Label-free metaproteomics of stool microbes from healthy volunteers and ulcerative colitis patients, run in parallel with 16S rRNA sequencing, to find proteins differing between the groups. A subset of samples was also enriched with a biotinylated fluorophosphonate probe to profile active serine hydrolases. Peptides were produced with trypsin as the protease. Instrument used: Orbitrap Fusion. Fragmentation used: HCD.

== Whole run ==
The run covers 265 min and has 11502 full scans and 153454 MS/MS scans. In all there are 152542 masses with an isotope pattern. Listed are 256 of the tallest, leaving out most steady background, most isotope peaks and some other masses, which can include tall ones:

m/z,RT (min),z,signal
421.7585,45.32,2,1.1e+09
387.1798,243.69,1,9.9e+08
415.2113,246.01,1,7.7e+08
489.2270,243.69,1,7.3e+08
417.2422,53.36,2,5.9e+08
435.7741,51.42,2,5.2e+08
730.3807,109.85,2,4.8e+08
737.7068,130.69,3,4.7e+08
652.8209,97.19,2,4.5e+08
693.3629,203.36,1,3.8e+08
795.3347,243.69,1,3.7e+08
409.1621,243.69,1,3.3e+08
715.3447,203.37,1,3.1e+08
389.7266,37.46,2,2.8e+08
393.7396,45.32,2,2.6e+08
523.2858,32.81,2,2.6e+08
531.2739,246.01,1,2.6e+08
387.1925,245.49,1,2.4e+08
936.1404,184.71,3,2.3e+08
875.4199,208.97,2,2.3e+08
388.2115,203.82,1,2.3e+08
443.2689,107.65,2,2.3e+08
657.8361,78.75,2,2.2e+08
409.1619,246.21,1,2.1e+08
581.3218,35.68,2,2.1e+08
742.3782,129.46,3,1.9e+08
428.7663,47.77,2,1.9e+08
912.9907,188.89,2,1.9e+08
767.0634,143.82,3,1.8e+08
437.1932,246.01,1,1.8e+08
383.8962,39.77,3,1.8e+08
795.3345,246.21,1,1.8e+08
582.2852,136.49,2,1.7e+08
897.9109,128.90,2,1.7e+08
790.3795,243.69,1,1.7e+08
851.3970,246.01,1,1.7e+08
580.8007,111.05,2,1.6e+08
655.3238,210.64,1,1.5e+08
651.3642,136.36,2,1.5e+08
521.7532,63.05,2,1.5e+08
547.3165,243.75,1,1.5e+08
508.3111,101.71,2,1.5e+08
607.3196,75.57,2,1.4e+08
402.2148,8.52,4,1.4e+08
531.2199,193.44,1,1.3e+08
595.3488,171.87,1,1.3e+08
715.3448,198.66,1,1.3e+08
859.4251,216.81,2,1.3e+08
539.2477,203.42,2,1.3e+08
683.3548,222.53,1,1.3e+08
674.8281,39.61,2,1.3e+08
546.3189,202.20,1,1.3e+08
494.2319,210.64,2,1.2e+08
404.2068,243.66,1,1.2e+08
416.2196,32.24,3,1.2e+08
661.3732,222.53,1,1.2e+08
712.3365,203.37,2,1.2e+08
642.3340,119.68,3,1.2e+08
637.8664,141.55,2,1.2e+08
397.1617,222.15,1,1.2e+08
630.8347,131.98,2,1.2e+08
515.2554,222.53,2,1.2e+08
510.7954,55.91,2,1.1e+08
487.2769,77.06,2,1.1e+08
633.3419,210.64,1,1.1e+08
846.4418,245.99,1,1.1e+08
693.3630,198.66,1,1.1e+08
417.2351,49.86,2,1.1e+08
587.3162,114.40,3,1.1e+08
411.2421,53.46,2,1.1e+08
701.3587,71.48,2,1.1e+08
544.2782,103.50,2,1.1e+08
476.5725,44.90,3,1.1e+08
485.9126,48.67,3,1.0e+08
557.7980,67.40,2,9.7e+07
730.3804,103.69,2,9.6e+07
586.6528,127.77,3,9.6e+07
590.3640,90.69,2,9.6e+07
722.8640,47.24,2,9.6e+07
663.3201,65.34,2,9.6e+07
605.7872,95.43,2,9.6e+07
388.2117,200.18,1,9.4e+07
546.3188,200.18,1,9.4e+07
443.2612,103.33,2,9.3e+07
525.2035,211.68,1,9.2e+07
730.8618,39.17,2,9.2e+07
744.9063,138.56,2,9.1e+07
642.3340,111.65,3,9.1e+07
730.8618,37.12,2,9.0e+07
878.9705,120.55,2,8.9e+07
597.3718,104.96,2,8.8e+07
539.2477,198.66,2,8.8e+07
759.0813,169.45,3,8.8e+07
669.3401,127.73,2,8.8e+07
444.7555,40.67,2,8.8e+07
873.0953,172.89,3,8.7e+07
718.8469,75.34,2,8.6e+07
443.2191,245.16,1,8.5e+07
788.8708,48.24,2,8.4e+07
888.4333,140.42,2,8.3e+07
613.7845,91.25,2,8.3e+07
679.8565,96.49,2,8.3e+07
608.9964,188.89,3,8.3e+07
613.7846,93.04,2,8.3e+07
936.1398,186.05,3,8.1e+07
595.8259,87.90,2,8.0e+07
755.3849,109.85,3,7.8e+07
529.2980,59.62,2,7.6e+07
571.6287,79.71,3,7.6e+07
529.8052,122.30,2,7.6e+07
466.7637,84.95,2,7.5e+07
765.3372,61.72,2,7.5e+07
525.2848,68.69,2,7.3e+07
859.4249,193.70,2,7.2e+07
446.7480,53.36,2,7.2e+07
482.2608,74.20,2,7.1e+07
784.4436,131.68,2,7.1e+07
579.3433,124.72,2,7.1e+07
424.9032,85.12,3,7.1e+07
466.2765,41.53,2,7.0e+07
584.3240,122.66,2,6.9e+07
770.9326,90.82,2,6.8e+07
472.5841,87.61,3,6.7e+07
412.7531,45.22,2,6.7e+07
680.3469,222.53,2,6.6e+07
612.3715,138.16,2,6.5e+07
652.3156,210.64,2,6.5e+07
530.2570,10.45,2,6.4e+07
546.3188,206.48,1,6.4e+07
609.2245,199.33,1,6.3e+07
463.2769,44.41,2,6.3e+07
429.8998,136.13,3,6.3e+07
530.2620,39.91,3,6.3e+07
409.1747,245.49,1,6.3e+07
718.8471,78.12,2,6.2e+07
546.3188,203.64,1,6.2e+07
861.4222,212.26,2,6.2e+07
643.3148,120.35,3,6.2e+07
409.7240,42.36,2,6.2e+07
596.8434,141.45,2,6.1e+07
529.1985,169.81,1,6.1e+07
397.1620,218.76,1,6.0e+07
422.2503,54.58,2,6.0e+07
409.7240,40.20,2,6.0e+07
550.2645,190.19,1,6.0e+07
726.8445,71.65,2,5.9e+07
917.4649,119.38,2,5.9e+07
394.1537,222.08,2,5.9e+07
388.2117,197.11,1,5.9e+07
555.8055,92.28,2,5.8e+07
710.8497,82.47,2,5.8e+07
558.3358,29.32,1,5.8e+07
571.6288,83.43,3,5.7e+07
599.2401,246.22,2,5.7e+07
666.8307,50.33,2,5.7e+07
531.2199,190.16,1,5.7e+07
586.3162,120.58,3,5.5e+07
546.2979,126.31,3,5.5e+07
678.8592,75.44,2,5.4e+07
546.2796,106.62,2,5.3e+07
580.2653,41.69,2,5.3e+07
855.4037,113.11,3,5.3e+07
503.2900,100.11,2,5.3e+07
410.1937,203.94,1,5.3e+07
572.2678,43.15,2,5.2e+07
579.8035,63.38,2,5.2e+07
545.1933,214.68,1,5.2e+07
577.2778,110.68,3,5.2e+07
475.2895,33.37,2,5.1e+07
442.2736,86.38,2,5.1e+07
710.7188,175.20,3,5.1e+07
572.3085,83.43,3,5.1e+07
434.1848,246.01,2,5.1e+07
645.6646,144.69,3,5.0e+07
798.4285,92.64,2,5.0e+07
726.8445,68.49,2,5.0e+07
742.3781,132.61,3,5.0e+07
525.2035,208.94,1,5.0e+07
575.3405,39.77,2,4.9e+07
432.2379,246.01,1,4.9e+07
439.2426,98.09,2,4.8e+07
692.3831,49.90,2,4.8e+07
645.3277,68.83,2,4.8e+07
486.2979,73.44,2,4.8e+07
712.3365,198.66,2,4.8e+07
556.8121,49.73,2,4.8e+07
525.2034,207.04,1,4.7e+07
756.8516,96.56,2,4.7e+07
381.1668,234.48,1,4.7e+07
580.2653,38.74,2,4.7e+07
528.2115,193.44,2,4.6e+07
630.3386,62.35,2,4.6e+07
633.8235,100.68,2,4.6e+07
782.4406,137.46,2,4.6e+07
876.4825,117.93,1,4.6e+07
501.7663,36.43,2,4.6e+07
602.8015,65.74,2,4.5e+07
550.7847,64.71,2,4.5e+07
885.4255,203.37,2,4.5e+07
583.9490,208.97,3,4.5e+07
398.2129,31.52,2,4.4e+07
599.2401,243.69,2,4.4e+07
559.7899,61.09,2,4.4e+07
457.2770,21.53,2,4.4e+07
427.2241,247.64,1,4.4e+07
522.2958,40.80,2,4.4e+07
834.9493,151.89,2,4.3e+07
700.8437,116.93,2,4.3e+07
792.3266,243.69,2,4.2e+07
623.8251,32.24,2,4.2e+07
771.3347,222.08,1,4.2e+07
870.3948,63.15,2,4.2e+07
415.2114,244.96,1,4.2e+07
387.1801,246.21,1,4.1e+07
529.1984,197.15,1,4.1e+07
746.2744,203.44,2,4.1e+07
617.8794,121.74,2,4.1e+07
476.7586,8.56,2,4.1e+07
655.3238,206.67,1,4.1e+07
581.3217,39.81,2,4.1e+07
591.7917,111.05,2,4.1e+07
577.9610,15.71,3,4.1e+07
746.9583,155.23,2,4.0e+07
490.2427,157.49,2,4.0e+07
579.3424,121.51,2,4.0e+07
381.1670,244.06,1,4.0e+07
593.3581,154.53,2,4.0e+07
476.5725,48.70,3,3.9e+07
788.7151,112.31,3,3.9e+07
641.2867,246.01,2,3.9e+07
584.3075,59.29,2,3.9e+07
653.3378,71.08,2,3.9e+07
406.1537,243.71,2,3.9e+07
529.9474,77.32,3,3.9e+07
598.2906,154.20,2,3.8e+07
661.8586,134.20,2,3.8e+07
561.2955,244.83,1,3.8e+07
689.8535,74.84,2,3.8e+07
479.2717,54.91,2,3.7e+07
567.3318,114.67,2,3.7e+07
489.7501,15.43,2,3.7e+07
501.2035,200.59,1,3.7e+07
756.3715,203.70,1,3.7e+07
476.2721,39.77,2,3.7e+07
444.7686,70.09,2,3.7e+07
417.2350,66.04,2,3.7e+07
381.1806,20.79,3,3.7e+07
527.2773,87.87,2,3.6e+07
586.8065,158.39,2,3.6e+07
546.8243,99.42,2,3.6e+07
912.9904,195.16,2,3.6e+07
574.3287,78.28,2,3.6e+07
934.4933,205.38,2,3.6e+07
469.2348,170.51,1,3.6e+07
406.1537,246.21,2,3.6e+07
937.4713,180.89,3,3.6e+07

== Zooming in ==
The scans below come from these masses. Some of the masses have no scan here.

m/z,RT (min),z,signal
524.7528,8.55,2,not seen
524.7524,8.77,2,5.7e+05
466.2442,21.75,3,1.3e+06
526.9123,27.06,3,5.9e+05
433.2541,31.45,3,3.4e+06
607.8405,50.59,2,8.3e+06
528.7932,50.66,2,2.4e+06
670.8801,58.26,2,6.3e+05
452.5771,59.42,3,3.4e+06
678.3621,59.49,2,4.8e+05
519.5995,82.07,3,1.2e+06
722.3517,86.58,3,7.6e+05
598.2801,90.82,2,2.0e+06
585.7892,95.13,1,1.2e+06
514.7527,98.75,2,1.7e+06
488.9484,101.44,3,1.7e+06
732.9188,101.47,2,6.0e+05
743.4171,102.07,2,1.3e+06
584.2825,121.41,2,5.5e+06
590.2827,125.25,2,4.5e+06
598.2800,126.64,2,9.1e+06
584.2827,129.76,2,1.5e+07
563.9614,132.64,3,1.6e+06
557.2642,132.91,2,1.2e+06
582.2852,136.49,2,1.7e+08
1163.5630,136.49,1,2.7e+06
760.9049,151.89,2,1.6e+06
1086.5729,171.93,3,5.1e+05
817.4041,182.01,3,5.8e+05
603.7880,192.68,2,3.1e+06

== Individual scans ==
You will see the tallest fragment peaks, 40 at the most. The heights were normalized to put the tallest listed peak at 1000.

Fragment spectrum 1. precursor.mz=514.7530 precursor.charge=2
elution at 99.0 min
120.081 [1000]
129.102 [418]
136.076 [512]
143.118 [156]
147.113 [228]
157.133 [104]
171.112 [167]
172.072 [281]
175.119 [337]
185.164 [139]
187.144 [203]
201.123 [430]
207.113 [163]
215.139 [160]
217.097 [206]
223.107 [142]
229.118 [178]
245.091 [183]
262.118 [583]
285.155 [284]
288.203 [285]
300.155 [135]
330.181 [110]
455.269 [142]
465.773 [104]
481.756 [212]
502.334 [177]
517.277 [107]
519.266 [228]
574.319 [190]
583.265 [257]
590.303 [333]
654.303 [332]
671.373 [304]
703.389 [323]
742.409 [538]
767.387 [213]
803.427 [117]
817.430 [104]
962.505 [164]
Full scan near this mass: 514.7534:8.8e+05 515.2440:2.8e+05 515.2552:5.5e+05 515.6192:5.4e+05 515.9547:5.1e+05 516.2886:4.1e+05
Best hit: FNLANFM(+15.99)R
Reliability: near certain, 99%
Lower-ranked matches: none
Explained peaks: 120.081 [imm. F] | 175.119 [y1+] | 245.091 [b2-NH3+] | 262.118 [b2+] | 519.266 [y4-CH4SO+] | 583.265 [y4+] | 590.303 [y5-CH4SO+] | 654.303 [y5+] | 703.389 [y6-CH4SO+] | 767.387 [y6+] | 817.430 [y7-CH4SO+]

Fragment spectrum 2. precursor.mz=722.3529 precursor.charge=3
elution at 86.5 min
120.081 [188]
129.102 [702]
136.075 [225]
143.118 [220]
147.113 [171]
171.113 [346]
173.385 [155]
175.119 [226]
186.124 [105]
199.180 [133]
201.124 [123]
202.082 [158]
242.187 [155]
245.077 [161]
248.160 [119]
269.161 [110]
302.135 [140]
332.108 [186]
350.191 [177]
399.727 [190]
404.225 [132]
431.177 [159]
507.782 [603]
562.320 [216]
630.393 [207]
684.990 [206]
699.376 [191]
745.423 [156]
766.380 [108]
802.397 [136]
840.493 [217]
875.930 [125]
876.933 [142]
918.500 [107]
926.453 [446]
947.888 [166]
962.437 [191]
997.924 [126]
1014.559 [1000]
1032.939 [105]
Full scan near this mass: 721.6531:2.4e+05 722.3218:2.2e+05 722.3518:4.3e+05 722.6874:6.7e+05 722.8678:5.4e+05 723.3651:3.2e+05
Best hit: LKELEEM(+15.99)DFTDVHGSGLTK
Reliability: very likely, 90%
Lower-ranked matches: none
Explained peaks: 120.081 [imm. F] | 129.102 [y1-H2O+] | 147.113 [y1+] | 201.124 [y4-NH3++] | 242.187 [b2+] | 248.160 [y2+] | 350.191 [y7++] | 399.727 [y8++] | 562.320 [y6+] | 699.376 [y7+] | 962.437 [y17++]

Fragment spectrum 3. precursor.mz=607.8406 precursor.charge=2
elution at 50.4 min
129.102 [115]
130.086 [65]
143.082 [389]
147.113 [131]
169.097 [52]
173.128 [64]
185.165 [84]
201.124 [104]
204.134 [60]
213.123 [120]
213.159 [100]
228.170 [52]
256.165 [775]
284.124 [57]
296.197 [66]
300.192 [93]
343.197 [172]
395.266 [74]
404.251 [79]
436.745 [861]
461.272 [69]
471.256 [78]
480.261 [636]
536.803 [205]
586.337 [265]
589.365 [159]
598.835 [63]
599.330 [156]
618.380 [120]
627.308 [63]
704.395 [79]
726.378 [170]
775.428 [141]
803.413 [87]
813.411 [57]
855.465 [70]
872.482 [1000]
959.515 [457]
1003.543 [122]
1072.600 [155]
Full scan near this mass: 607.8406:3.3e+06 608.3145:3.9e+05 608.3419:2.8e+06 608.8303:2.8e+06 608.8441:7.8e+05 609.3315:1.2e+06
Best hit: (+43.01)-VLSPADKTNVK
Reliability: very likely, 85%
Lower-ranked matches: none
Explained peaks: 129.102 [y1-H2O+] | 130.086 [y1-NH3+] | 143.082 [b1+] | 147.113 [y1+] | 169.097 [int. PA] | 173.128 [int. LS-CO] | 201.124 [int. LS] | 228.170 [a2+] | 256.165 [b2+] | 284.124 [int. PAD] | 343.197 [b3+] | 436.745 [y8++] | 461.272 [y4+] | 471.256 [y9-H2O++] | 480.261 [y9++] | 536.803 [y10++] | 589.365 [y5+] | 598.835 [parent-H2O++] | 599.330 [parent-NH3++] | 627.308 [int. PADKTN] | 704.395 [y6+] | 775.428 [y7+] | 872.482 [y8+] | 959.515 [y9+] | 1072.600 [y10+]

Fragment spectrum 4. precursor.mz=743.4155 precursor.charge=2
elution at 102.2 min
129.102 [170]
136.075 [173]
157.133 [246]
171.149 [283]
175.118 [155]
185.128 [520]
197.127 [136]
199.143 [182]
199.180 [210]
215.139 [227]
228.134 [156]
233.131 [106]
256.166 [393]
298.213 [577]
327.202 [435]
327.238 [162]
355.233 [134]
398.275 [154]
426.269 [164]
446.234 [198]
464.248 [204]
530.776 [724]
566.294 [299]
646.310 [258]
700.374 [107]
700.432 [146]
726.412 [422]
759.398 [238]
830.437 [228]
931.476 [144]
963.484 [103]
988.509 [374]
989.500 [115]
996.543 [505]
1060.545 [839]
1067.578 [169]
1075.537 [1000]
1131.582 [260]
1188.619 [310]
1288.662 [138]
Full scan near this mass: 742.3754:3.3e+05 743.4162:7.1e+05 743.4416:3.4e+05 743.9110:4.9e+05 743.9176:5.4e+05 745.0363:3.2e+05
Best hit: AILISGTALAESPSR
Reliability: near certain, 99%
Lower-ranked matches: none
Explained peaks: 157.133 [a2+] | 175.118 [y1+] | 185.128 [b2+] | 256.166 [int. ALA] | 298.213 [b3+] | 446.234 [y4+] | 646.310 [y6+] | 759.398 [y7+] | 830.437 [y8+] | 931.476 [y9+] | 988.509 [y10+] | 1075.537 [y11+] | 1188.619 [y12+]

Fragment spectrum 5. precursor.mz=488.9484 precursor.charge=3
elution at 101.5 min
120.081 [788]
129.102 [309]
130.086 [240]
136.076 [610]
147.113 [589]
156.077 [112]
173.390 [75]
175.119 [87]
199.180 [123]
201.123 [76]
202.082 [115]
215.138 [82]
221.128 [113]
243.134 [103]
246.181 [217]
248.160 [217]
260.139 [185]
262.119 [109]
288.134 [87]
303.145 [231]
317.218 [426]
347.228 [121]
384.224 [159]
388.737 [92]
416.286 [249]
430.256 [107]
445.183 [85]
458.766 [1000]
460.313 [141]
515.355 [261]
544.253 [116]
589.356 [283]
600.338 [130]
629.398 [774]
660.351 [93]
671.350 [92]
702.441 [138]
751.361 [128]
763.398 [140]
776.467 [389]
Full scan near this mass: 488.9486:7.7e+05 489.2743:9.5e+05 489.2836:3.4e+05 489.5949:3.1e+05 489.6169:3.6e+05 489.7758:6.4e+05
Best hit: KLTEQYLELVTK
Reliability: near certain, 99%
Lower-ranked matches: none
Explained peaks: 129.102 [y1-H2O+] | 130.086 [y1-NH3+] | 136.076 [imm. Y] | 147.113 [y1+] | 248.160 [y2+] | 347.228 [y3+] | 460.313 [y4+] | 589.356 [y5+] | 600.338 [b5+] | 702.441 [y6+] | 763.398 [b6+]

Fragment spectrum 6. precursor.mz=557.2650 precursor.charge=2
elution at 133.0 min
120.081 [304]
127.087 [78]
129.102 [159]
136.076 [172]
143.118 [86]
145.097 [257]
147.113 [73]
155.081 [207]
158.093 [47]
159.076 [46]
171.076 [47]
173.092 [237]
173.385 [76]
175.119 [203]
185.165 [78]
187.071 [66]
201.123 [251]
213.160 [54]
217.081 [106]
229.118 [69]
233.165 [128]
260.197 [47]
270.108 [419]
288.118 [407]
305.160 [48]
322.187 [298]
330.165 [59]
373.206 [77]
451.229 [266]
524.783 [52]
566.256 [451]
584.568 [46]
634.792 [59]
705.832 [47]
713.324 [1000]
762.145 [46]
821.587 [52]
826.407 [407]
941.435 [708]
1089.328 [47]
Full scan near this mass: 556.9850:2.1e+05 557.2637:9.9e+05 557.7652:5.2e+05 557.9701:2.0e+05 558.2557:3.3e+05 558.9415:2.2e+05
Best hit: ATDLFDEFR
Reliability: near certain, 99%
Lower-ranked matches: none
Explained peaks: 120.081 [imm. F] | 145.097 [a2+] | 155.081 [b2-H2O+] | 158.093 [y1-NH3+] | 173.092 [b2+] | 175.119 [y1+] | 201.123 [int. DL-CO] | 217.081 [int. TD] | 229.118 [int. DL] | 270.108 [b3-H2O+] | 288.118 [b3+] | 305.160 [y2-NH3+] | 322.187 [y2+] | 330.165 [int. TDL] | 451.229 [y3+] | 566.256 [y4+] | 713.324 [y5+] | 826.407 [y6+] | 941.435 [y7+]

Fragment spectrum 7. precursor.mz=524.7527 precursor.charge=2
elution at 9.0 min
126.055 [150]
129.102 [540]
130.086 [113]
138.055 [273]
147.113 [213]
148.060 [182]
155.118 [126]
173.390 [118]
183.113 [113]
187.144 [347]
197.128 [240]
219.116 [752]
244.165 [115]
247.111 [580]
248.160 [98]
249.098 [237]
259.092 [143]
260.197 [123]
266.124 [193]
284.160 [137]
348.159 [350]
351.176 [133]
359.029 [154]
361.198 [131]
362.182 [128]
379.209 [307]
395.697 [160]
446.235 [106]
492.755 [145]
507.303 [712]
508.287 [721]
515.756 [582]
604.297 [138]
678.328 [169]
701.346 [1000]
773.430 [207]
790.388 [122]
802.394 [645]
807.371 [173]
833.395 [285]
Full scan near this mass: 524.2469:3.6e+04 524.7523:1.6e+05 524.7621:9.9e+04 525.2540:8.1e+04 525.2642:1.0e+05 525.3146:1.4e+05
Best hit: M(+15.99)VTPGSESPK
Reliability: near certain, 99%
Lower-ranked matches: none
Explained peaks: 129.102 [y1-H2O+] | 130.086 [y1-NH3+] | 147.113 [y1+] | 183.113 [b2-CH4SO+] | 219.116 [a2+] | 244.165 [y2+] | 247.111 [b2+] | 284.160 [b3-CH4SO+] | 348.159 [b3+] | 351.176 [y7++] | 492.755 [parent-CH4SO++] | 604.297 [y6+] | 701.346 [y7+] | 802.394 [y8+]

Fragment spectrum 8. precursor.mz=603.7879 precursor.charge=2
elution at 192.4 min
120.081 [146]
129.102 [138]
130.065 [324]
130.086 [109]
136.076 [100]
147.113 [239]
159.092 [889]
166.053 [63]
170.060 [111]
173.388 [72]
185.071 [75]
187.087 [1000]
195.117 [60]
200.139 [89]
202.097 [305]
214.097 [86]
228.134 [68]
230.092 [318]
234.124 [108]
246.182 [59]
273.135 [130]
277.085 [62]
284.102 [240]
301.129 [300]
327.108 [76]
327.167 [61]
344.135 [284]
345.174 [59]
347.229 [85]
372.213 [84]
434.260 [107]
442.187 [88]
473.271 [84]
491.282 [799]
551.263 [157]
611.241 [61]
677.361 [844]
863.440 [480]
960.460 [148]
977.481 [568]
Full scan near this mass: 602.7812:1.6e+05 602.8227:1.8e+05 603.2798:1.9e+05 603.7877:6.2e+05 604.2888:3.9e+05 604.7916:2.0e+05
Best hit: (+43.01)-WNWWGSTVK
Reliability: likely, 80%
Lower-ranked matches: none
Explained peaks: 129.102 [y1-H2O+] | 130.086 [y1-NH3+] | 147.113 [y1+] | 159.092 [imm. W] | 202.097 [a1+] | 230.092 [b1+] | 246.182 [y2+] | 273.135 [int. NW-CO] | 301.129 [int. NW] | 327.108 [b2-NH3+] | 344.135 [b2+] | 345.174 [int. GSTV] | 347.229 [y3+] | 434.260 [y4+] | 473.271 [y5-H2O+] | 491.282 [y5+] | 677.361 [y6+] | 863.440 [y7+] | 960.460 [y8-NH3+] | 977.481 [y8+]

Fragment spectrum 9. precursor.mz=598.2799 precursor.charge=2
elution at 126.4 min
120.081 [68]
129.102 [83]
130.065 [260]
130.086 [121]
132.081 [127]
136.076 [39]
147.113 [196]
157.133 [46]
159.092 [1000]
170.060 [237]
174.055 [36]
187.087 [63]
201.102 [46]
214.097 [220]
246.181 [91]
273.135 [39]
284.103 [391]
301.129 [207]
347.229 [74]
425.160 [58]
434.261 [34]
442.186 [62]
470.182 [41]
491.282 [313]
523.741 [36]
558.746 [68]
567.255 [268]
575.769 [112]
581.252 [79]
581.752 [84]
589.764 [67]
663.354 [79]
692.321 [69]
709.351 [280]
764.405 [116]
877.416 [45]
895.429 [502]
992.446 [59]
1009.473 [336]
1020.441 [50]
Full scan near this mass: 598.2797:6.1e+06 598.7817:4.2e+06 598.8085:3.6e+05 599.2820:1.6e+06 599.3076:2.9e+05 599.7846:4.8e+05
Best hit: WNWW(+31.99)GSTVK
Reliability: very likely, 90%
Lower-ranked matches: none
Explained peaks: 129.102 [y1-H2O+] | 130.086 [y1-NH3+] | 147.113 [y1+] | 159.092 [imm. W] | 246.181 [y2+] | 273.135 [a2+] | 284.103 [b2-NH3+] | 301.129 [b2+] | 347.229 [y3+] | 434.261 [y4+] | 470.182 [b3-NH3+] | 491.282 [y5+] | 589.764 [parent-NH3++] | 692.321 [y6-NH3+] | 709.351 [y6+] | 877.416 [y7-H2O+] | 895.429 [y7+] | 992.446 [y8-NH3+] | 1009.473 [y8+]

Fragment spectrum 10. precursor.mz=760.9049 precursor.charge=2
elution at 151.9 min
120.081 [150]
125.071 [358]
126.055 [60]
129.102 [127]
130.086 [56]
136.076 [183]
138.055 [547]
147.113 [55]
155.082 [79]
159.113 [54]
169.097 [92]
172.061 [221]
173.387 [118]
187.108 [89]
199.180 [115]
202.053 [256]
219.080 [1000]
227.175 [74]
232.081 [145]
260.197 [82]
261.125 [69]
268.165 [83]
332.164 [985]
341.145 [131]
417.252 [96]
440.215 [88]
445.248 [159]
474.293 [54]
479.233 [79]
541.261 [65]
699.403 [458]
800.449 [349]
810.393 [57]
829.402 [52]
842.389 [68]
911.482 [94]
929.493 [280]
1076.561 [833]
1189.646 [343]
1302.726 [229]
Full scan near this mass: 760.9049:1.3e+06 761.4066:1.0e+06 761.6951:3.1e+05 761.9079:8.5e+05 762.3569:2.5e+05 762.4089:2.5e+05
Best hit: AM(+15.99)LLFETPQDVLK
Reliability: near certain, 99%
Lower-ranked matches: none
Explained peaks: 120.081 [imm. F] | 129.102 [y1-H2O+] | 130.086 [y1-NH3+] | 147.113 [y1+] | 155.082 [b2-CH4SO+] | 199.180 [int. LL-CO] | 219.080 [b2+] | 227.175 [int. LL] | 260.197 [y2+] | 261.125 [int. M(+15.99)L] | 268.165 [b3-CH4SO+] | 332.164 [b3+] | 341.145 [int. PQD] | 417.252 [a4+] | 440.215 [int. PQDV] | 445.248 [b4+] | 474.293 [y4+] | 699.403 [y6+] | 800.449 [y7+] | 911.482 [y8-H2O+] | 929.493 [y8+] | 1076.561 [y9+] | 1189.646 [y10+] | 1302.726 [y11+]

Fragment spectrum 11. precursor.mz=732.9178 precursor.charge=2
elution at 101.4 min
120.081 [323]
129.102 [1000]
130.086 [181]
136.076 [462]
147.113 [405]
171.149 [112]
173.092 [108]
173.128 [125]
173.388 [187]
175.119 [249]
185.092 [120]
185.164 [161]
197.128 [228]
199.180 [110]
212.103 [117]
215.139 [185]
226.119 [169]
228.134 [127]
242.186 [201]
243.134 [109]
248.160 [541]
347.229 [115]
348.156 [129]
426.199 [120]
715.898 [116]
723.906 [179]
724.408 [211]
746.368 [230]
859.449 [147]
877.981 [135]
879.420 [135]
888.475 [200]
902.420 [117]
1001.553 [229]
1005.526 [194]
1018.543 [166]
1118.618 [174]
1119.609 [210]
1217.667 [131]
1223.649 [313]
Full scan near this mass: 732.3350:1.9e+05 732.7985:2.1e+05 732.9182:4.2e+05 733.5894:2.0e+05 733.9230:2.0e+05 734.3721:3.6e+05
The same neutral mass as scan 5, in a different charge state and at about the same time. The peaks in common include that scan's y1+, y2+ and y3+.
Best hit: KLTEQYLELVTK
Reliability: very likely, 90%
Lower-ranked matches: none
Explained peaks: 129.102 [y1-H2O+] | 130.086 [y1-NH3+] | 136.076 [imm. Y] | 147.113 [y1+] | 197.128 [int. LT-H2O] | 215.139 [int. LT] | 242.186 [b2+] | 243.134 [int. LE] | 248.160 [y2+] | 347.229 [y3+] | 723.906 [parent-H2O++] | 724.408 [parent-NH3++] | 746.368 [b6-NH3+] | 859.449 [b7-NH3+] | 1005.526 [b8+] | 1118.618 [b9+] | 1217.667 [b10+] | 1223.649 [y10+]

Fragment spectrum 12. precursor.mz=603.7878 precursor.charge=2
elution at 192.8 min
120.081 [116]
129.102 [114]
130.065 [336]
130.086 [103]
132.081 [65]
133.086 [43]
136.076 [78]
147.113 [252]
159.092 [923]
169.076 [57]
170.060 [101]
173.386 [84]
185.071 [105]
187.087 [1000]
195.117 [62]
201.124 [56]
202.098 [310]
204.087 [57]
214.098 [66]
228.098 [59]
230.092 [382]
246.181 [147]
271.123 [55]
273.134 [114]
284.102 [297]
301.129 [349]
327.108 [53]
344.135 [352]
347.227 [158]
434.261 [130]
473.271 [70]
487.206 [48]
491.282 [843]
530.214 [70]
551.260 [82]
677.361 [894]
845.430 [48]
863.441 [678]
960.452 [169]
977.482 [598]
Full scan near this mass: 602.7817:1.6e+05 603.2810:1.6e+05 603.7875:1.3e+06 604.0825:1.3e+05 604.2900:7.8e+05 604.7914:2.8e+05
Against scan 9, this peptide measures about 11.02 Da heavier. Shared peaks include scan 9's y1+, y2+, y3+, y4+ and y5+.
Best hit: (+43.01)-WNWWGSTVK
Reliability: likely, 80%
Lower-ranked matches: none
Explained peaks: 129.102 [y1-H2O+] | 130.086 [y1-NH3+] | 147.113 [y1+] | 159.092 [imm. W] | 201.124 [int. TV] | 202.098 [a1+] | 230.092 [b1+] | 246.181 [y2+] | 273.134 [int. NW-CO] | 301.129 [int. NW] | 327.108 [b2-NH3+] | 344.135 [b2+] | 347.227 [y3+] | 434.261 [y4+] | 473.271 [y5-H2O+] | 487.206 [int. NWW] | 491.282 [y5+] | 530.214 [b3+] | 677.361 [y6+] | 845.430 [y7-H2O+] | 863.441 [y7+] | 960.452 [y8-NH3+] | 977.482 [y8+]

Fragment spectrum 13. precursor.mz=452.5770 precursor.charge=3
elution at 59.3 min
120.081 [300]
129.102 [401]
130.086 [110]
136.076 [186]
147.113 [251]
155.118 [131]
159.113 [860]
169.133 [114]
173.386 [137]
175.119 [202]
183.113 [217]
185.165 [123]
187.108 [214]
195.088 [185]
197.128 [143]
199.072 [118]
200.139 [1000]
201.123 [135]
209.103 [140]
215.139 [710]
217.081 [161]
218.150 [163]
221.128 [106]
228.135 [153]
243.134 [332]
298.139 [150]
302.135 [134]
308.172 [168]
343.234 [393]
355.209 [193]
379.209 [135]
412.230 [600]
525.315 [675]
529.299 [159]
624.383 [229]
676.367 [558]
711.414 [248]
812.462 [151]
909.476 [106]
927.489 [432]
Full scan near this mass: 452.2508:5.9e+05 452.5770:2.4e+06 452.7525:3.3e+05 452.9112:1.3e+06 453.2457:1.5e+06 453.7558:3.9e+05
Best hit: LESVDTSVLGHAK
Reliability: near certain, 99%
Lower-ranked matches: none
Explained peaks: 129.102 [y1-H2O+] | 130.086 [y1-NH3+] | 147.113 [y1+] | 200.139 [y2-H2O+] | 201.123 [y2-NH3+] | 215.139 [a2+] | 218.150 [y2+] | 243.134 [b2+] | 302.135 [int. SVD] | 308.172 [int. LGH] | 355.209 [y3+] | 379.209 [int. LGHA] | 412.230 [y4+] | 525.315 [y5+] | 624.383 [y6+] | 711.414 [y7+] | 812.462 [y8+] | 909.476 [y9-H2O+] | 927.489 [y9+]

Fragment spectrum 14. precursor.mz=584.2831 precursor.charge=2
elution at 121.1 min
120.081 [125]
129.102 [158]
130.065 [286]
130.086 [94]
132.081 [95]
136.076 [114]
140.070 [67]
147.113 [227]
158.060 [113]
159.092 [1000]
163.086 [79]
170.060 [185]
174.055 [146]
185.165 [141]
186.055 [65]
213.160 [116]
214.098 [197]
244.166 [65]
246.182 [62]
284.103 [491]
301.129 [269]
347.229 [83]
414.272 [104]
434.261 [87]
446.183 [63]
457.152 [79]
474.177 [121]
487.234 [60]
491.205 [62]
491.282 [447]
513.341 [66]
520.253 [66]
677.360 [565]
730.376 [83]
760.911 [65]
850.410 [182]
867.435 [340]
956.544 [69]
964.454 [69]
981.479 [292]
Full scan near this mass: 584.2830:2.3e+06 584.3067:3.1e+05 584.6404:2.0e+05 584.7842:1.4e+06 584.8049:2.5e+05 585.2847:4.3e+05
Compared with scan 9, this peptide measures about 27.99 Da lighter. Shared peaks include that scan's b2+, y1+, y2+, y3+, y4+ and y5+. Shifted by that mass: scan 9's y7+ to 867.435, y8+ to 981.479.
Best hit: WNW(+3.99)WGSTVK
Reliability: very likely, 90%
Lower-ranked matches: none
Explained peaks: 129.102 [y1-H2O+] | 130.086 [y1-NH3+] | 147.113 [y1+] | 159.092 [imm. W] | 246.182 [y2+] | 284.103 [b2-NH3+] | 301.129 [b2+] | 347.229 [y3+] | 434.261 [y4+] | 474.177 [b3-NH3+] | 491.205 [b3+] | 491.282 [y5+] | 677.360 [y6+] | 850.410 [y7-NH3+] | 867.435 [y7+] | 964.454 [y8-NH3+] | 981.479 [y8+]

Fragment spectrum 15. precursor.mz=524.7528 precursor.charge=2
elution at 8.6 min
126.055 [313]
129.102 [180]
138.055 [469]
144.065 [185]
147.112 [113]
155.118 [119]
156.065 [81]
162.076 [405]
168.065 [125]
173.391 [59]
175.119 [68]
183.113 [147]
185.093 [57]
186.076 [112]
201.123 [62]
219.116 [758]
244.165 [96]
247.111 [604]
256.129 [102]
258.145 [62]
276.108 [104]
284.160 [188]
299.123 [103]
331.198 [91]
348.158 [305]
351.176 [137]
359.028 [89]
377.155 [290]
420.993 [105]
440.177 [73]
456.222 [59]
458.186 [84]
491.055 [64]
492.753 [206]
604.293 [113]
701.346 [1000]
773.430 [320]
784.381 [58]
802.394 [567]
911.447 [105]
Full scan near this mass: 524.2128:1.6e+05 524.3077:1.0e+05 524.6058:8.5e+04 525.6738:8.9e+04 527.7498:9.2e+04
The same precursor as scan 7 and at about the same time. Shared peaks include scan 7's b2+, b3+, y1+, y2+, y6+, y7+, y7++ and y8+.
Best hit: M(+15.99)VTPGSESPK
Reliability: near certain, 99%
Lower-ranked matches: none
Explained peaks: 129.102 [y1-H2O+] | 147.112 [y1+] | 183.113 [b2-CH4SO+] | 185.093 [int. SP] | 201.123 [int. VT] | 219.116 [a2+] | 244.165 [y2+] | 247.111 [b2+] | 256.129 [int. TPG] | 284.160 [b3-CH4SO+] | 331.198 [y3+] | 348.158 [b3+] | 351.176 [y7++] | 458.186 [int. PGSES] | 492.753 [parent-CH4SO++] | 604.293 [y6+] | 701.346 [y7+] | 784.381 [y8-H2O+] | 802.394 [y8+]

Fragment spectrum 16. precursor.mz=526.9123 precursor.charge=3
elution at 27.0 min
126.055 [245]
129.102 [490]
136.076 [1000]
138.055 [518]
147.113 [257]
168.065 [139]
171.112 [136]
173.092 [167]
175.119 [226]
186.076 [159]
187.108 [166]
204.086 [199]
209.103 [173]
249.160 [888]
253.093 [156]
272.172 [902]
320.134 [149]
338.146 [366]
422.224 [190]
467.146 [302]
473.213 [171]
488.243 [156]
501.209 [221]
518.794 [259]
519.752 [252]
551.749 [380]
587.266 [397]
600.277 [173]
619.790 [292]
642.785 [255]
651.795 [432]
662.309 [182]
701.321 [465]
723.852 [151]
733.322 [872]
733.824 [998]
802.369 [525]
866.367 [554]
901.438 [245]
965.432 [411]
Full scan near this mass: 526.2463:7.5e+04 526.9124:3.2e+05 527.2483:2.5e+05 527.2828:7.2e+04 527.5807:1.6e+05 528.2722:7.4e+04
Best hit: IYEAHVGM(+15.99)SSSEPR
Reliability: near certain, 99%
Lower-ranked matches: none
Explained peaks: 136.076 [imm. Y] | 175.119 [y1+] | 209.103 [int. AH] | 249.160 [a2+] | 272.172 [y2+] | 320.134 [int. EAH-H2O] | 338.146 [int. EAH] | 488.243 [y4+] | 501.209 [int. YEAH] | 519.752 [y10-CH4SO++] | 551.749 [y10++] | 587.266 [y11++] | 619.790 [y12-CH4SO++] | 642.785 [y12-H2O++] | 651.795 [y12++] | 662.309 [y6+] | 701.321 [y13-CH4SO++] | 733.322 [y13++] | 733.824 [y13++ 13C] | 802.369 [y8-CH4SO+] | 866.367 [y8+] | 901.438 [y9-CH4SO+] | 965.432 [y9+]

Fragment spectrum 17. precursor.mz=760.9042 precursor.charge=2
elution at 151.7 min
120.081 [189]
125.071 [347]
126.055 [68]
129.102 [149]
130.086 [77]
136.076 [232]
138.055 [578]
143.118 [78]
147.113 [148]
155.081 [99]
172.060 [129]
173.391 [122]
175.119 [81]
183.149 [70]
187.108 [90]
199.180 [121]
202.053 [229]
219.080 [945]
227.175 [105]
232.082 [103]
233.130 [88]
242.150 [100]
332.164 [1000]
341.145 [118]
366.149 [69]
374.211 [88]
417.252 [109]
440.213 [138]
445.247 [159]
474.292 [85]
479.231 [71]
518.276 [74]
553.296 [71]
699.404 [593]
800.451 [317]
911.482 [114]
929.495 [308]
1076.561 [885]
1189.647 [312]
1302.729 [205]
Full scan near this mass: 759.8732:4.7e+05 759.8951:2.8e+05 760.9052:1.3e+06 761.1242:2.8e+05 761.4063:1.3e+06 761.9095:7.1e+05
Same precursor as scan 10 and at about the same time. Shared peaks include that scan's y1+, y4+, y6+, y7+, y8+, y9+, y10+ and y11+.
Best hit: AM(+15.99)LLFETPQDVLK
Reliability: near certain, 99%
Lower-ranked matches: none
Explained peaks: 120.081 [imm. F] | 129.102 [y1-H2O+] | 130.086 [y1-NH3+] | 147.113 [y1+] | 155.081 [b2-CH4SO+] | 199.180 [int. LL-CO] | 219.080 [b2+] | 227.175 [int. LL] | 332.164 [b3+] | 341.145 [int. PQD] | 374.211 [int. M(+15.99)LL] | 417.252 [a4+] | 440.213 [int. PQDV] | 445.247 [b4+] | 474.292 [y4+] | 553.296 [int. PQDVL] | 699.404 [y6+] | 800.451 [y7+] | 911.482 [y8-H2O+] | 929.495 [y8+] | 1076.561 [y9+] | 1189.647 [y10+] | 1302.729 [y11+]

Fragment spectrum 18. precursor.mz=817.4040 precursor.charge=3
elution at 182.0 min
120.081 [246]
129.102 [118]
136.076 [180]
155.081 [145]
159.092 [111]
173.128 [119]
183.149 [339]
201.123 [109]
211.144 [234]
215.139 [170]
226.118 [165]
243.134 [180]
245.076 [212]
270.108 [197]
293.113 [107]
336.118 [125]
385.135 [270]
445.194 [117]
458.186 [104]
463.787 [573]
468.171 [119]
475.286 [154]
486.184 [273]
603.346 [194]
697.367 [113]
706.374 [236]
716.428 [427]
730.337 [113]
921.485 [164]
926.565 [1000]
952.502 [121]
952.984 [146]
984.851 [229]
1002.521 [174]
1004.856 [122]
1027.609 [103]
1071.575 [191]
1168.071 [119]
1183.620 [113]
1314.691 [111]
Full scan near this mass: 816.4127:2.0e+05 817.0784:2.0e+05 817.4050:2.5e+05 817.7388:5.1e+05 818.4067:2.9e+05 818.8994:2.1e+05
Best hit: ISDEVASQVIEAM(+15.99)KDLEEIQGK as its M+2 isotope
Reliability: toss-up, 60%
Lower-ranked matches: none
Explained peaks: 129.102 [y1-H2O+] | 173.128 [a2+] | 201.123 [b2+] | 445.194 [b4+] | 952.984 [y17++] | 1002.521 [y18++] | 1168.071 [y21++]

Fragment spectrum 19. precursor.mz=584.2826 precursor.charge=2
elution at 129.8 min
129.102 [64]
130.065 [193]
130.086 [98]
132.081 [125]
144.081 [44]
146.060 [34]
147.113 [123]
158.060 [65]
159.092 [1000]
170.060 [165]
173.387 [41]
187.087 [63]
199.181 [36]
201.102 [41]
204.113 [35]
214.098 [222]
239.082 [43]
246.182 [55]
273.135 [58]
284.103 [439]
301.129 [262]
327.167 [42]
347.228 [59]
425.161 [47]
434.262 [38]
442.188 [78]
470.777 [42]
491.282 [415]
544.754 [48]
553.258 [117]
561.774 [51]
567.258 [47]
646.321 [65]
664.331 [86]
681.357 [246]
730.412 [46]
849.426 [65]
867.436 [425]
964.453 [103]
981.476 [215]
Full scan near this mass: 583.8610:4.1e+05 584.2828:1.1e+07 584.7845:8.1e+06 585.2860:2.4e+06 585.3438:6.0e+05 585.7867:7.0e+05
The same precursor as scan 14, but 9 min later. A modification may sit on another residue here, which would move the fragments between the two sites. Shared peaks include scan 14's b2+, y1+, y2+, y3+, y4+, y5+, y7+ and y8+.
Best hit: WNWW(+3.99)GSTVK
Reliability: very likely, 90%
Lower-ranked matches: none
Explained peaks: 129.102 [y1-H2O+] | 130.086 [y1-NH3+] | 147.113 [y1+] | 159.092 [imm. W] | 246.182 [y2+] | 273.135 [a2+] | 284.103 [b2-NH3+] | 301.129 [b2+] | 347.228 [y3+] | 434.262 [y4+] | 491.282 [y5+] | 664.331 [y6-NH3+] | 681.357 [y6+] | 849.426 [y7-H2O+] | 867.436 [y7+] | 964.453 [y8-NH3+] | 981.476 [y8+]

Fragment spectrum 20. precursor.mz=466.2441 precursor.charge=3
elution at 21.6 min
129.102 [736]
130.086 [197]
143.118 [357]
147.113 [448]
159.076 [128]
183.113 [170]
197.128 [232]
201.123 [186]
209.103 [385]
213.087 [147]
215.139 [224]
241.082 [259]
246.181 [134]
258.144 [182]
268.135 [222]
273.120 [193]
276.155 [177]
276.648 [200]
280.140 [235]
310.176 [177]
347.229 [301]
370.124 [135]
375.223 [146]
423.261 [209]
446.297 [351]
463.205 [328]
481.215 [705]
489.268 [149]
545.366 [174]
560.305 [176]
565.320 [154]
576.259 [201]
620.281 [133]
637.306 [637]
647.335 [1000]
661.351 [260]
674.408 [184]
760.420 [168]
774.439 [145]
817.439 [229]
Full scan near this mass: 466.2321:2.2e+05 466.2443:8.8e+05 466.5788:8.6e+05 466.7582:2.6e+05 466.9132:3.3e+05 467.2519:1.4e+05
Best hit: AHASNVGISANVEK
Reliability: near certain, 99%
Lower-ranked matches: none
Explained peaks: 129.102 [y1-H2O+] | 130.086 [y1-NH3+] | 147.113 [y1+] | 159.076 [int. AS] | 183.113 [int. IS-H2O] | 201.123 [int. IS] | 209.103 [b2+] | 258.144 [y2-H2O+] | 273.120 [int. ASN] | 276.155 [y2+] | 280.140 [b3+] | 375.223 [y3+] | 463.205 [b5-H2O+] | 481.215 [b5+] | 489.268 [y4+] | 560.305 [y5+] | 620.281 [b7-NH3+] | 637.306 [b7+] | 647.335 [y6+] | 760.420 [y7+] | 817.439 [y8+]

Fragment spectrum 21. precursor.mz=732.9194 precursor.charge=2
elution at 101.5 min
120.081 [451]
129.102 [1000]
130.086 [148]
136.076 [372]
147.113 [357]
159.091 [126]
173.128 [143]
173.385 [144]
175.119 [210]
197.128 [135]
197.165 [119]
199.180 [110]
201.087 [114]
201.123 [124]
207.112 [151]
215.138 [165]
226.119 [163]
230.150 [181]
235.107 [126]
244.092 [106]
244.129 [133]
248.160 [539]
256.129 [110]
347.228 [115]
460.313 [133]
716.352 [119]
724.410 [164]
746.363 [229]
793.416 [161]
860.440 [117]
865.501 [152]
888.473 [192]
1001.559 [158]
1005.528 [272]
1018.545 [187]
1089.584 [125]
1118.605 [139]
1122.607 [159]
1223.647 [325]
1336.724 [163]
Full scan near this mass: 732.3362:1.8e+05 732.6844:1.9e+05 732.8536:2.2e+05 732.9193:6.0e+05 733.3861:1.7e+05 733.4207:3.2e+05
Same neutral mass as scan 5, in a different charge state and at about the same time. Recurring here: that scan's y1+, y2+, y3+ and y4+.
Best hit: KLTEQYLELVTK
Reliability: near certain, 99%
Lower-ranked matches: none
Explained peaks: 129.102 [y1-H2O+] | 130.086 [y1-NH3+] | 136.076 [imm. Y] | 147.113 [y1+] | 173.128 [int. VT-CO] | 197.128 [int. LT-H2O] | 201.123 [int. VT] | 215.138 [int. LT] | 230.150 [y2-H2O+] | 248.160 [y2+] | 347.228 [y3+] | 460.313 [y4+] | 724.410 [parent-NH3++] | 746.363 [b6-NH3+] | 865.501 [y7+] | 1005.528 [b8+] | 1118.605 [b9+] | 1122.607 [y9+] | 1223.647 [y10+] | 1336.724 [y11+]

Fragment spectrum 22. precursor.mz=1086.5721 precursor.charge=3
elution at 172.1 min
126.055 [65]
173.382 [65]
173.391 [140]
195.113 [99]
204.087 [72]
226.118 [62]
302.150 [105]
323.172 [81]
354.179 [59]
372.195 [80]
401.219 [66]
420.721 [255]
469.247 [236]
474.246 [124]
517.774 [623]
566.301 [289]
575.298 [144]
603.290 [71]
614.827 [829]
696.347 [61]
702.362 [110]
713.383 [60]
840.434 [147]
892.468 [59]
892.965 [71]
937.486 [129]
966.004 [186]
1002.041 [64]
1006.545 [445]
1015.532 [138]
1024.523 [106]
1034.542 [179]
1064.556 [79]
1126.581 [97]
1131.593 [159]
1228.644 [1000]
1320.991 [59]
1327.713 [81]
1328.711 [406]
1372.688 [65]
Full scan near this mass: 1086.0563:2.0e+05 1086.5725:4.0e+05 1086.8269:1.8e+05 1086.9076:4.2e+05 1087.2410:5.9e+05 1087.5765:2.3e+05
Best hit: RGPYPPGPLAPPQPFGPGFVPPPPPPPYGPGR
Reliability: very likely, 90%
Lower-ranked matches: none
Explained peaks: 195.113 [int. PP] | 226.118 [int. PQ] | 302.150 [int. PFG] | 323.172 [int. PPQ] | 372.195 [y7++] | 401.219 [int. PGFV] | 420.721 [y8++] | 469.247 [y9++] | 474.246 [b4+] | 517.774 [y10++] | 566.301 [y11++] | 603.290 [int. PFGPGF] | 614.827 [y12++] | 713.383 [b14++] | 840.434 [y8+] | 892.468 [b18++] | 892.965 [b18++ 13C] | 937.486 [y9+] | 966.004 [b19++] | 1006.545 [b10+] | 1015.532 [b20++] | 1034.542 [y10+] | 1126.581 [y22++] | 1131.593 [y11+] | 1228.644 [y12+] | 1327.713 [y13+] | 1328.711 [b13+]

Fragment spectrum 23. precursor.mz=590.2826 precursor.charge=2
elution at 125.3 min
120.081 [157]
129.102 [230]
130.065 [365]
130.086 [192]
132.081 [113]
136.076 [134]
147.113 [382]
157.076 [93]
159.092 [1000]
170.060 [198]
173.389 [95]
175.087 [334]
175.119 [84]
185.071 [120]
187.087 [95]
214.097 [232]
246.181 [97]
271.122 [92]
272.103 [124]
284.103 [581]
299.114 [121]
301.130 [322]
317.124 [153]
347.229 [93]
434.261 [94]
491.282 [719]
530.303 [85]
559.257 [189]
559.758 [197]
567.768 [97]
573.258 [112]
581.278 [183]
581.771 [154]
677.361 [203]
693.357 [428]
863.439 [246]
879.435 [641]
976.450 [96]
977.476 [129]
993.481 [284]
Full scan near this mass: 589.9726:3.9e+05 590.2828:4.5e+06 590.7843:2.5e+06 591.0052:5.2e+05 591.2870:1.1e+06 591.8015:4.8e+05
Relative to scan 14, the neutral mass is about 12.00 Da heavier. Shared peaks include that scan's b2+, y1+, y2+, y3+, y4+ and y5+. Shifted by that mass: scan 14's y7+ to 879.435, y8+ to 993.481.
Best hit: WNWW(+15.99)GSTVK
Reliability: toss-up, 55%
Lower-ranked matches: WNW(+15.99)WGSTVK (long shot, 20%)
Same sequence; the site is what is uncertain.
Explained peaks for the first candidate: 129.102 [y1-H2O+] | 130.086 [y1-NH3+] | 147.113 [y1+] | 159.092 [imm. W] | 246.181 [y2+] | 284.103 [b2-NH3+] | 301.130 [b2+] | 347.229 [y3+] | 434.261 [y4+] | 491.282 [y5+] | 581.278 [parent-H2O++] | 581.771 [parent-NH3++] | 693.357 [y6+] | 879.435 [y7+] | 976.450 [y8-NH3+] | 993.481 [y8+]

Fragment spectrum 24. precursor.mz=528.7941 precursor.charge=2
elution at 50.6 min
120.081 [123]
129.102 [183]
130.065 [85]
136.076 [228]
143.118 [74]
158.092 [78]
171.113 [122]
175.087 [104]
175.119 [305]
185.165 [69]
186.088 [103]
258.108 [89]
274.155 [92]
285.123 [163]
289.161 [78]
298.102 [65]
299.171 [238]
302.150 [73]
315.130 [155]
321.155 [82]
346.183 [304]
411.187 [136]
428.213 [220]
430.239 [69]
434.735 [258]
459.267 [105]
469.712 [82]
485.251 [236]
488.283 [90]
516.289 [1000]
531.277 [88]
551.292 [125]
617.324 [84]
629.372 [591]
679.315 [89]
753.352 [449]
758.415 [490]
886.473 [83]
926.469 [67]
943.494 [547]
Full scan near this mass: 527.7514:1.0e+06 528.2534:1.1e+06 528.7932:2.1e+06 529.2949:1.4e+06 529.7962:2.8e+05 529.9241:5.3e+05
Best hit: LGQEIGLGNR
Reliability: near certain, 99%
Lower-ranked matches: none
Explained peaks: 143.118 [a2+] | 158.092 [y1-NH3+] | 171.113 [b2+] | 175.119 [y1+] | 186.088 [int. GQ] | 258.108 [int. QE] | 289.161 [y2+] | 299.171 [b3+] | 315.130 [int. GQE] | 346.183 [y3+] | 411.187 [b4-NH3+] | 428.213 [b4+] | 434.735 [y8-H2O++] | 459.267 [y4+] | 516.289 [y5+] | 629.372 [y6+] | 758.415 [y7+] | 886.473 [y8+] | 926.469 [y9-NH3+] | 943.494 [y9+]

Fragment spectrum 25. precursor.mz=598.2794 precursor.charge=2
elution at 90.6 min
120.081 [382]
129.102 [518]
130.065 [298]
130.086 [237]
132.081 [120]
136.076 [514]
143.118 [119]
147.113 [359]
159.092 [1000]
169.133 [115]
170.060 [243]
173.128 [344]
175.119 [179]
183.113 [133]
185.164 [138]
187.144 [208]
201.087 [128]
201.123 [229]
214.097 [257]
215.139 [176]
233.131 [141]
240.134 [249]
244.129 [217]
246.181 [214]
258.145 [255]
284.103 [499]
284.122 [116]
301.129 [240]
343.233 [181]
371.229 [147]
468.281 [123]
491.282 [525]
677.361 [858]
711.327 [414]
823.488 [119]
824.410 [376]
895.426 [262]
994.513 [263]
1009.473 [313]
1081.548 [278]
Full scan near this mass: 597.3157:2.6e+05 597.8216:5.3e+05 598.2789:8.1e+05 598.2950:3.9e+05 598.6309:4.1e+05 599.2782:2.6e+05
Same precursor as scan 9, but 36 min earlier. A modification may sit on another residue here, which would move the fragments between the two sites. The peaks in common include that scan's b2+, y1+, y2+, y5+, y7+ and y8+.
Best hit: WNW(+31.99)WGSTVK
Reliability: very likely, 90%
Lower-ranked matches: none
Explained peaks: 129.102 [y1-H2O+] | 130.086 [y1-NH3+] | 147.113 [y1+] | 159.092 [imm. W] | 246.181 [y2+] | 284.103 [b2-NH3+] | 301.129 [b2+] | 491.282 [y5+] | 677.361 [y6+] | 895.426 [y7+] | 1009.473 [y8+]

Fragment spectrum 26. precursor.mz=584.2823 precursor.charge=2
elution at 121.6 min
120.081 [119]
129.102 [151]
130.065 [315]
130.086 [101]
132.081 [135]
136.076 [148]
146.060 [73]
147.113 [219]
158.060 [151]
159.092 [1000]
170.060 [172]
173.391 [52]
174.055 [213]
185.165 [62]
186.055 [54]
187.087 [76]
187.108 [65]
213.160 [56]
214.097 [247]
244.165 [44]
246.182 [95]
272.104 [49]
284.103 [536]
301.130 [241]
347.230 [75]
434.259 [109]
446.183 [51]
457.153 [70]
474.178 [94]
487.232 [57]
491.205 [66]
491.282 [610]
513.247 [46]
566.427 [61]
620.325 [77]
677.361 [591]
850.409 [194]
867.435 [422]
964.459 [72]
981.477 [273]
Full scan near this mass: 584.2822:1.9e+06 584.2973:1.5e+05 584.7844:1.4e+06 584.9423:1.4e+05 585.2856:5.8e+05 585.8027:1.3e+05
The same precursor as scan 19, but 8 min earlier. A modification may sit on another residue here, which would move the fragments between the two sites. Recurring here: scan 19's b2+, y1+, y2+, y3+, y4+, y5+, y7+ and y8+.
Best hit: WNW(+3.99)WGSTVK
Reliability: very likely, 90%
Lower-ranked matches: none
Explained peaks: 129.102 [y1-H2O+] | 130.086 [y1-NH3+] | 147.113 [y1+] | 159.092 [imm. W] | 246.182 [y2+] | 284.103 [b2-NH3+] | 301.130 [b2+] | 347.230 [y3+] | 434.259 [y4+] | 474.178 [b3-NH3+] | 491.205 [b3+] | 491.282 [y5+] | 677.361 [y6+] | 850.409 [y7-NH3+] | 867.435 [y7+] | 964.459 [y8-NH3+] | 981.477 [y8+]

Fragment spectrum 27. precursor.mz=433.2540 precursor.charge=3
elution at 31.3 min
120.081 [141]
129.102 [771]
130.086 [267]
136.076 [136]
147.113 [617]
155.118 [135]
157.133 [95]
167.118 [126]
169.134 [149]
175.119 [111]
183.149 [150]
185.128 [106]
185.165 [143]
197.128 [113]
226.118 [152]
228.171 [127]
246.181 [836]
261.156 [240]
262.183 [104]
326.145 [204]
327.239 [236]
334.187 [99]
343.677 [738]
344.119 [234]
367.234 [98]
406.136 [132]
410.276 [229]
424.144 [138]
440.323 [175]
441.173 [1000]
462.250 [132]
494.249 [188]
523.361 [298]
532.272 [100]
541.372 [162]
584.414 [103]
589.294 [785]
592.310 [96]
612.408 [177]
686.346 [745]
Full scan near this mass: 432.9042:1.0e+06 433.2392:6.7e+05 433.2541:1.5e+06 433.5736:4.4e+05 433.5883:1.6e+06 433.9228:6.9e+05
Best hit: KVVITAPGGNDVK
Reliability: near certain, 99%
Lower-ranked matches: none
Explained peaks: 129.102 [y1-H2O+] | 130.086 [y1-NH3+] | 147.113 [y1+] | 155.118 [b3-H2O++] | 226.118 [int. APG] | 228.171 [b2+] | 246.181 [y2+] | 262.183 [b5-H2O++] | 326.145 [int. PGGN] | 327.239 [b3+] | 343.677 [y7++] | 344.119 [int. GGND] | 440.323 [b4+] | 441.173 [int. PGGND] | 523.361 [b5-H2O+] | 532.272 [y5+] | 541.372 [b5+] | 584.414 [a6+] | 589.294 [y6+] | 612.408 [b6+] | 686.346 [y7+]

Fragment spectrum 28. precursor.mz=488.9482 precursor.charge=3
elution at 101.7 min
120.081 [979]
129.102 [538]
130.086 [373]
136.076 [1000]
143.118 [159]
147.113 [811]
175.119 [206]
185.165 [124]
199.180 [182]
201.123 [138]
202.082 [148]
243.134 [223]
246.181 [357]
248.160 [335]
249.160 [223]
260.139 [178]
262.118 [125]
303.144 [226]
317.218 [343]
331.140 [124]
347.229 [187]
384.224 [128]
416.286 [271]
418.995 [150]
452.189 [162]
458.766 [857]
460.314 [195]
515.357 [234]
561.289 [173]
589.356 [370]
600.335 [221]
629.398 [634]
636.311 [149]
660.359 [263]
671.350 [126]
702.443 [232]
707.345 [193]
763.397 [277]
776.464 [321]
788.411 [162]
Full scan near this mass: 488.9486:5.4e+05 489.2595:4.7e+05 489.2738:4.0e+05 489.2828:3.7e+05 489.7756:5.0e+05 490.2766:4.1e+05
Same precursor as scan 5 and at about the same time. The peaks in common include that scan's b5+, b6+, y1+, y2+, y3+, y4+, y5+ and y6+.
Best hit: KLTEQYLELVTK
Reliability: near certain, 99%
Lower-ranked matches: none
Explained peaks: 129.102 [y1-H2O+] | 130.086 [y1-NH3+] | 136.076 [imm. Y] | 147.113 [y1+] | 248.160 [y2+] | 347.229 [y3+] | 460.314 [y4+] | 589.356 [y5+] | 600.335 [b5+] | 660.359 [y11-NH3++] | 702.443 [y6+] | 763.397 [b6+]

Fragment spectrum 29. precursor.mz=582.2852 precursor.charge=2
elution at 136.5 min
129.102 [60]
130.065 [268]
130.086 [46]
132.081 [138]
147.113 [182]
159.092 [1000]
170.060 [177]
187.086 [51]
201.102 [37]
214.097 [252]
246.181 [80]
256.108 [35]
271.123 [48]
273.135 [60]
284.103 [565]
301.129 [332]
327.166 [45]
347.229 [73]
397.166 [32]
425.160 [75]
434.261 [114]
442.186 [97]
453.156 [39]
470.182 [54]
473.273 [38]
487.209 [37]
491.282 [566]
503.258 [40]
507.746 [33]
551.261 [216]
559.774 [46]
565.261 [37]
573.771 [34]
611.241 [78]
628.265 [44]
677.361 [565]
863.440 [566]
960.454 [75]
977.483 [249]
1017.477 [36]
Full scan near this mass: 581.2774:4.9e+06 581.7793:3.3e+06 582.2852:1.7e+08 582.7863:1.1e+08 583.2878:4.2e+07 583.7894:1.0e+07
Compared with scan 26, the neutral mass is about 3.99 Da lighter. Recurring here: scan 26's b2+, y1+, y2+, y3+, y4+, y5+ and y6+. Moved by the same mass: scan 26's b3+ to 487.209, y7+ to 863.440, y8+ to 977.483.
Best hit: WNWWGSTVK
Reliability: near certain, 99%
Lower-ranked matches: none
Explained peaks: 129.102 [y1-H2O+] | 130.086 [y1-NH3+] | 147.113 [y1+] | 159.092 [imm. W] | 246.181 [y2+] | 273.135 [a2+] | 284.103 [b2-NH3+] | 301.129 [b2+] | 347.229 [y3+] | 434.261 [y4+] | 470.182 [b3-NH3+] | 473.273 [y5-H2O+] | 487.209 [b3+] | 491.282 [y5+] | 573.771 [parent-NH3++] | 677.361 [y6+] | 863.440 [y7+] | 960.454 [y8-NH3+] | 977.483 [y8+]

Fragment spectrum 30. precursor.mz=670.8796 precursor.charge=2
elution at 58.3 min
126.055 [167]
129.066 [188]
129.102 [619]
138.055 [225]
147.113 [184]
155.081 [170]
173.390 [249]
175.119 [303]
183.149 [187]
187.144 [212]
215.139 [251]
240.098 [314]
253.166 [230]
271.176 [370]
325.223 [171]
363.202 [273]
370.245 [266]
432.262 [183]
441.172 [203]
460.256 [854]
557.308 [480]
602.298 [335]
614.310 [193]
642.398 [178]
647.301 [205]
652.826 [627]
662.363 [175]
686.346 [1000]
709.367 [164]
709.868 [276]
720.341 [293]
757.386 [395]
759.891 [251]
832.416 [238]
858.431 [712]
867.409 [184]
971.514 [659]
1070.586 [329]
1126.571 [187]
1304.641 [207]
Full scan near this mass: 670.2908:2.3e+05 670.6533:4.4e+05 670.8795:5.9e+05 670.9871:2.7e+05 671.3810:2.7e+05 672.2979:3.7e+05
Compared with scan 27, this peptide measures about 43.00 Da heavier. Recurring here: scan 27's y1+ and y7+. Shifted by that mass: scan 27's b2+ to 271.176, b3+ to 370.245.
Best hit: (+43.01)-KVVITAPGGNDVK
Reliability: toss-up, 55%
Lower-ranked matches: K(+43.01)VVITAPGGNDVK (long shot, 25%)
Same sequence; the site is what is uncertain.
Explained peaks for the first candidate: 129.102 [y1-H2O+] | 147.113 [y1+] | 253.166 [b2-H2O+] | 271.176 [b2+] | 370.245 [b3+] | 441.172 [int. PGGND] | 662.363 [parent-NH3++] | 686.346 [y7+] | 757.386 [y8+] | 858.431 [y9+] | 971.514 [y10+] | 1070.586 [y11+]

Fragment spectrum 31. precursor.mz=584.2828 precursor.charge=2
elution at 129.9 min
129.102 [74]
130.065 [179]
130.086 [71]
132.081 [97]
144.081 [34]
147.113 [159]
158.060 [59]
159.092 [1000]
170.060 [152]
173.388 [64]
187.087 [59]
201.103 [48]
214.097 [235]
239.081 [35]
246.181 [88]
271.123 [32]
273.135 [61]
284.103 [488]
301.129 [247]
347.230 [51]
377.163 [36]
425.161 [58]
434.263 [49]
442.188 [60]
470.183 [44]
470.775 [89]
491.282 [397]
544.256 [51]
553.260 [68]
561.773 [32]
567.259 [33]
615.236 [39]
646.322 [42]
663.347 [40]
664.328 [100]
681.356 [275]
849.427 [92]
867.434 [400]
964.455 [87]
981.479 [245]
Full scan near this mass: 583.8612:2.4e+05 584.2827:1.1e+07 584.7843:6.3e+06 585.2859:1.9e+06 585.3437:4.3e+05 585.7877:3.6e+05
Same precursor as scan 19 and at about the same time. Shared peaks include scan 19's y1+, y2+, y3+, y4+, y5+, y6+, y7+ and y8+.
Best hit: WNWW(+3.99)GSTVK
Reliability: very likely, 90%
Lower-ranked matches: none
Explained peaks: 129.102 [y1-H2O+] | 130.086 [y1-NH3+] | 147.113 [y1+] | 159.092 [imm. W] | 246.181 [y2+] | 273.135 [a2+] | 284.103 [b2-NH3+] | 301.129 [b2+] | 347.230 [y3+] | 377.163 [int. WW(+3.99)] | 434.263 [y4+] | 470.183 [b3-NH3+] | 491.282 [y5+] | 663.347 [y6-H2O+] | 664.328 [y6-NH3+] | 681.356 [y6+] | 849.427 [y7-H2O+] | 867.434 [y7+] | 964.455 [y8-NH3+] | 981.479 [y8+]

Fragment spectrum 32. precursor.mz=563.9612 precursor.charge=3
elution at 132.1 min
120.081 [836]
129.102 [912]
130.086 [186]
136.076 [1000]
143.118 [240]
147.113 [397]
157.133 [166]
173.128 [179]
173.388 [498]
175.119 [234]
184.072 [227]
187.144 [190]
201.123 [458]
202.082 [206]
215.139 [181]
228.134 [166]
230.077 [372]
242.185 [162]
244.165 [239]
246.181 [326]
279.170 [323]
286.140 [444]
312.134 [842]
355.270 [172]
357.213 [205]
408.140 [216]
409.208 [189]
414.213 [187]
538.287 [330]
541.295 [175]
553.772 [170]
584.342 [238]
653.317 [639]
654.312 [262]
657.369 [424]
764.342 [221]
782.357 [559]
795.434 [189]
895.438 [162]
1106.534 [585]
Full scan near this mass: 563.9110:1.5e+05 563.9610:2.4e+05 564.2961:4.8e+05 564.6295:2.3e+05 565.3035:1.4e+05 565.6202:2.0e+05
Best hit: NDLKLPNLEDYEVK
Reliability: near certain, 99%
Lower-ranked matches: none
Explained peaks: 129.102 [y1-H2O+] | 130.086 [y1-NH3+] | 136.076 [imm. Y] | 147.113 [y1+] | 202.082 [a2+] | 228.134 [int. NL] | 230.077 [b2+] | 242.185 [int. LK] | 246.181 [y2+] | 355.270 [int. LKL] | 357.213 [y3-H2O+] | 408.140 [int. EDY] | 538.287 [y4+] | 553.772 [y9++] | 584.342 [b5+] | 653.317 [y5+] | 764.342 [y6-H2O+] | 782.357 [y6+] | 795.434 [b7+] | 895.438 [y7+] | 1106.534 [y9+]

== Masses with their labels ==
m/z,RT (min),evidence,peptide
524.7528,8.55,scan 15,M(+15.99)VTPGSESPK
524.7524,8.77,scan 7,M(+15.99)VTPGSESPK
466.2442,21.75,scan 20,AHASNVGISANVEK
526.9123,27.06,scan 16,IYEAHVGM(+15.99)SSSEPR
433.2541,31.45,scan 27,KVVITAPGGNDVK
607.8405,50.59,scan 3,(+43.01)-VLSPADKTNVK
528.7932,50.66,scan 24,LGQEIGLGNR
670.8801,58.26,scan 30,(+43.01)-KVVITAPGGNDVK (uncertain)
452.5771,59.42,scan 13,LESVDTSVLGHAK
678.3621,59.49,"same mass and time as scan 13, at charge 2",LESVDTSVLGHAK
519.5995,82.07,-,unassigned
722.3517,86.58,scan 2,LKELEEM(+15.99)DFTDVHGSGLTK
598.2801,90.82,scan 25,WNW(+31.99)WGSTVK
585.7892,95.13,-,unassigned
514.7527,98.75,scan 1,FNLANFM(+15.99)R
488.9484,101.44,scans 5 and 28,KLTEQYLELVTK
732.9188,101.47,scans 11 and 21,KLTEQYLELVTK
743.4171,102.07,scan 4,AILISGTALAESPSR
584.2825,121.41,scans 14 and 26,WNW(+3.99)WGSTVK
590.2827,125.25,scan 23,WNWW(+15.99)GSTVK (uncertain)
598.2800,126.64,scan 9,WNWW(+31.99)GSTVK
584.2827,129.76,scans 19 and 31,WNWW(+3.99)GSTVK
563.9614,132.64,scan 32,NDLKLPNLEDYEVK
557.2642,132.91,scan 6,ATDLFDEFR
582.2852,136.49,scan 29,WNWWGSTVK
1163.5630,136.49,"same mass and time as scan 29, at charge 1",WNWWGSTVK
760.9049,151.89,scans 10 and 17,AM(+15.99)LLFETPQDVLK
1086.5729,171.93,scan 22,RGPYPPGPLAPPQPFGPGFVPPPPPPPYGPGR
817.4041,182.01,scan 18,ISDEVASQVIEAM(+15.99)KDLEEIQGK as its M+2 isotope (uncertain)
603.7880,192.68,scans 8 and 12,(+43.01)-WNWWGSTVK (uncertain)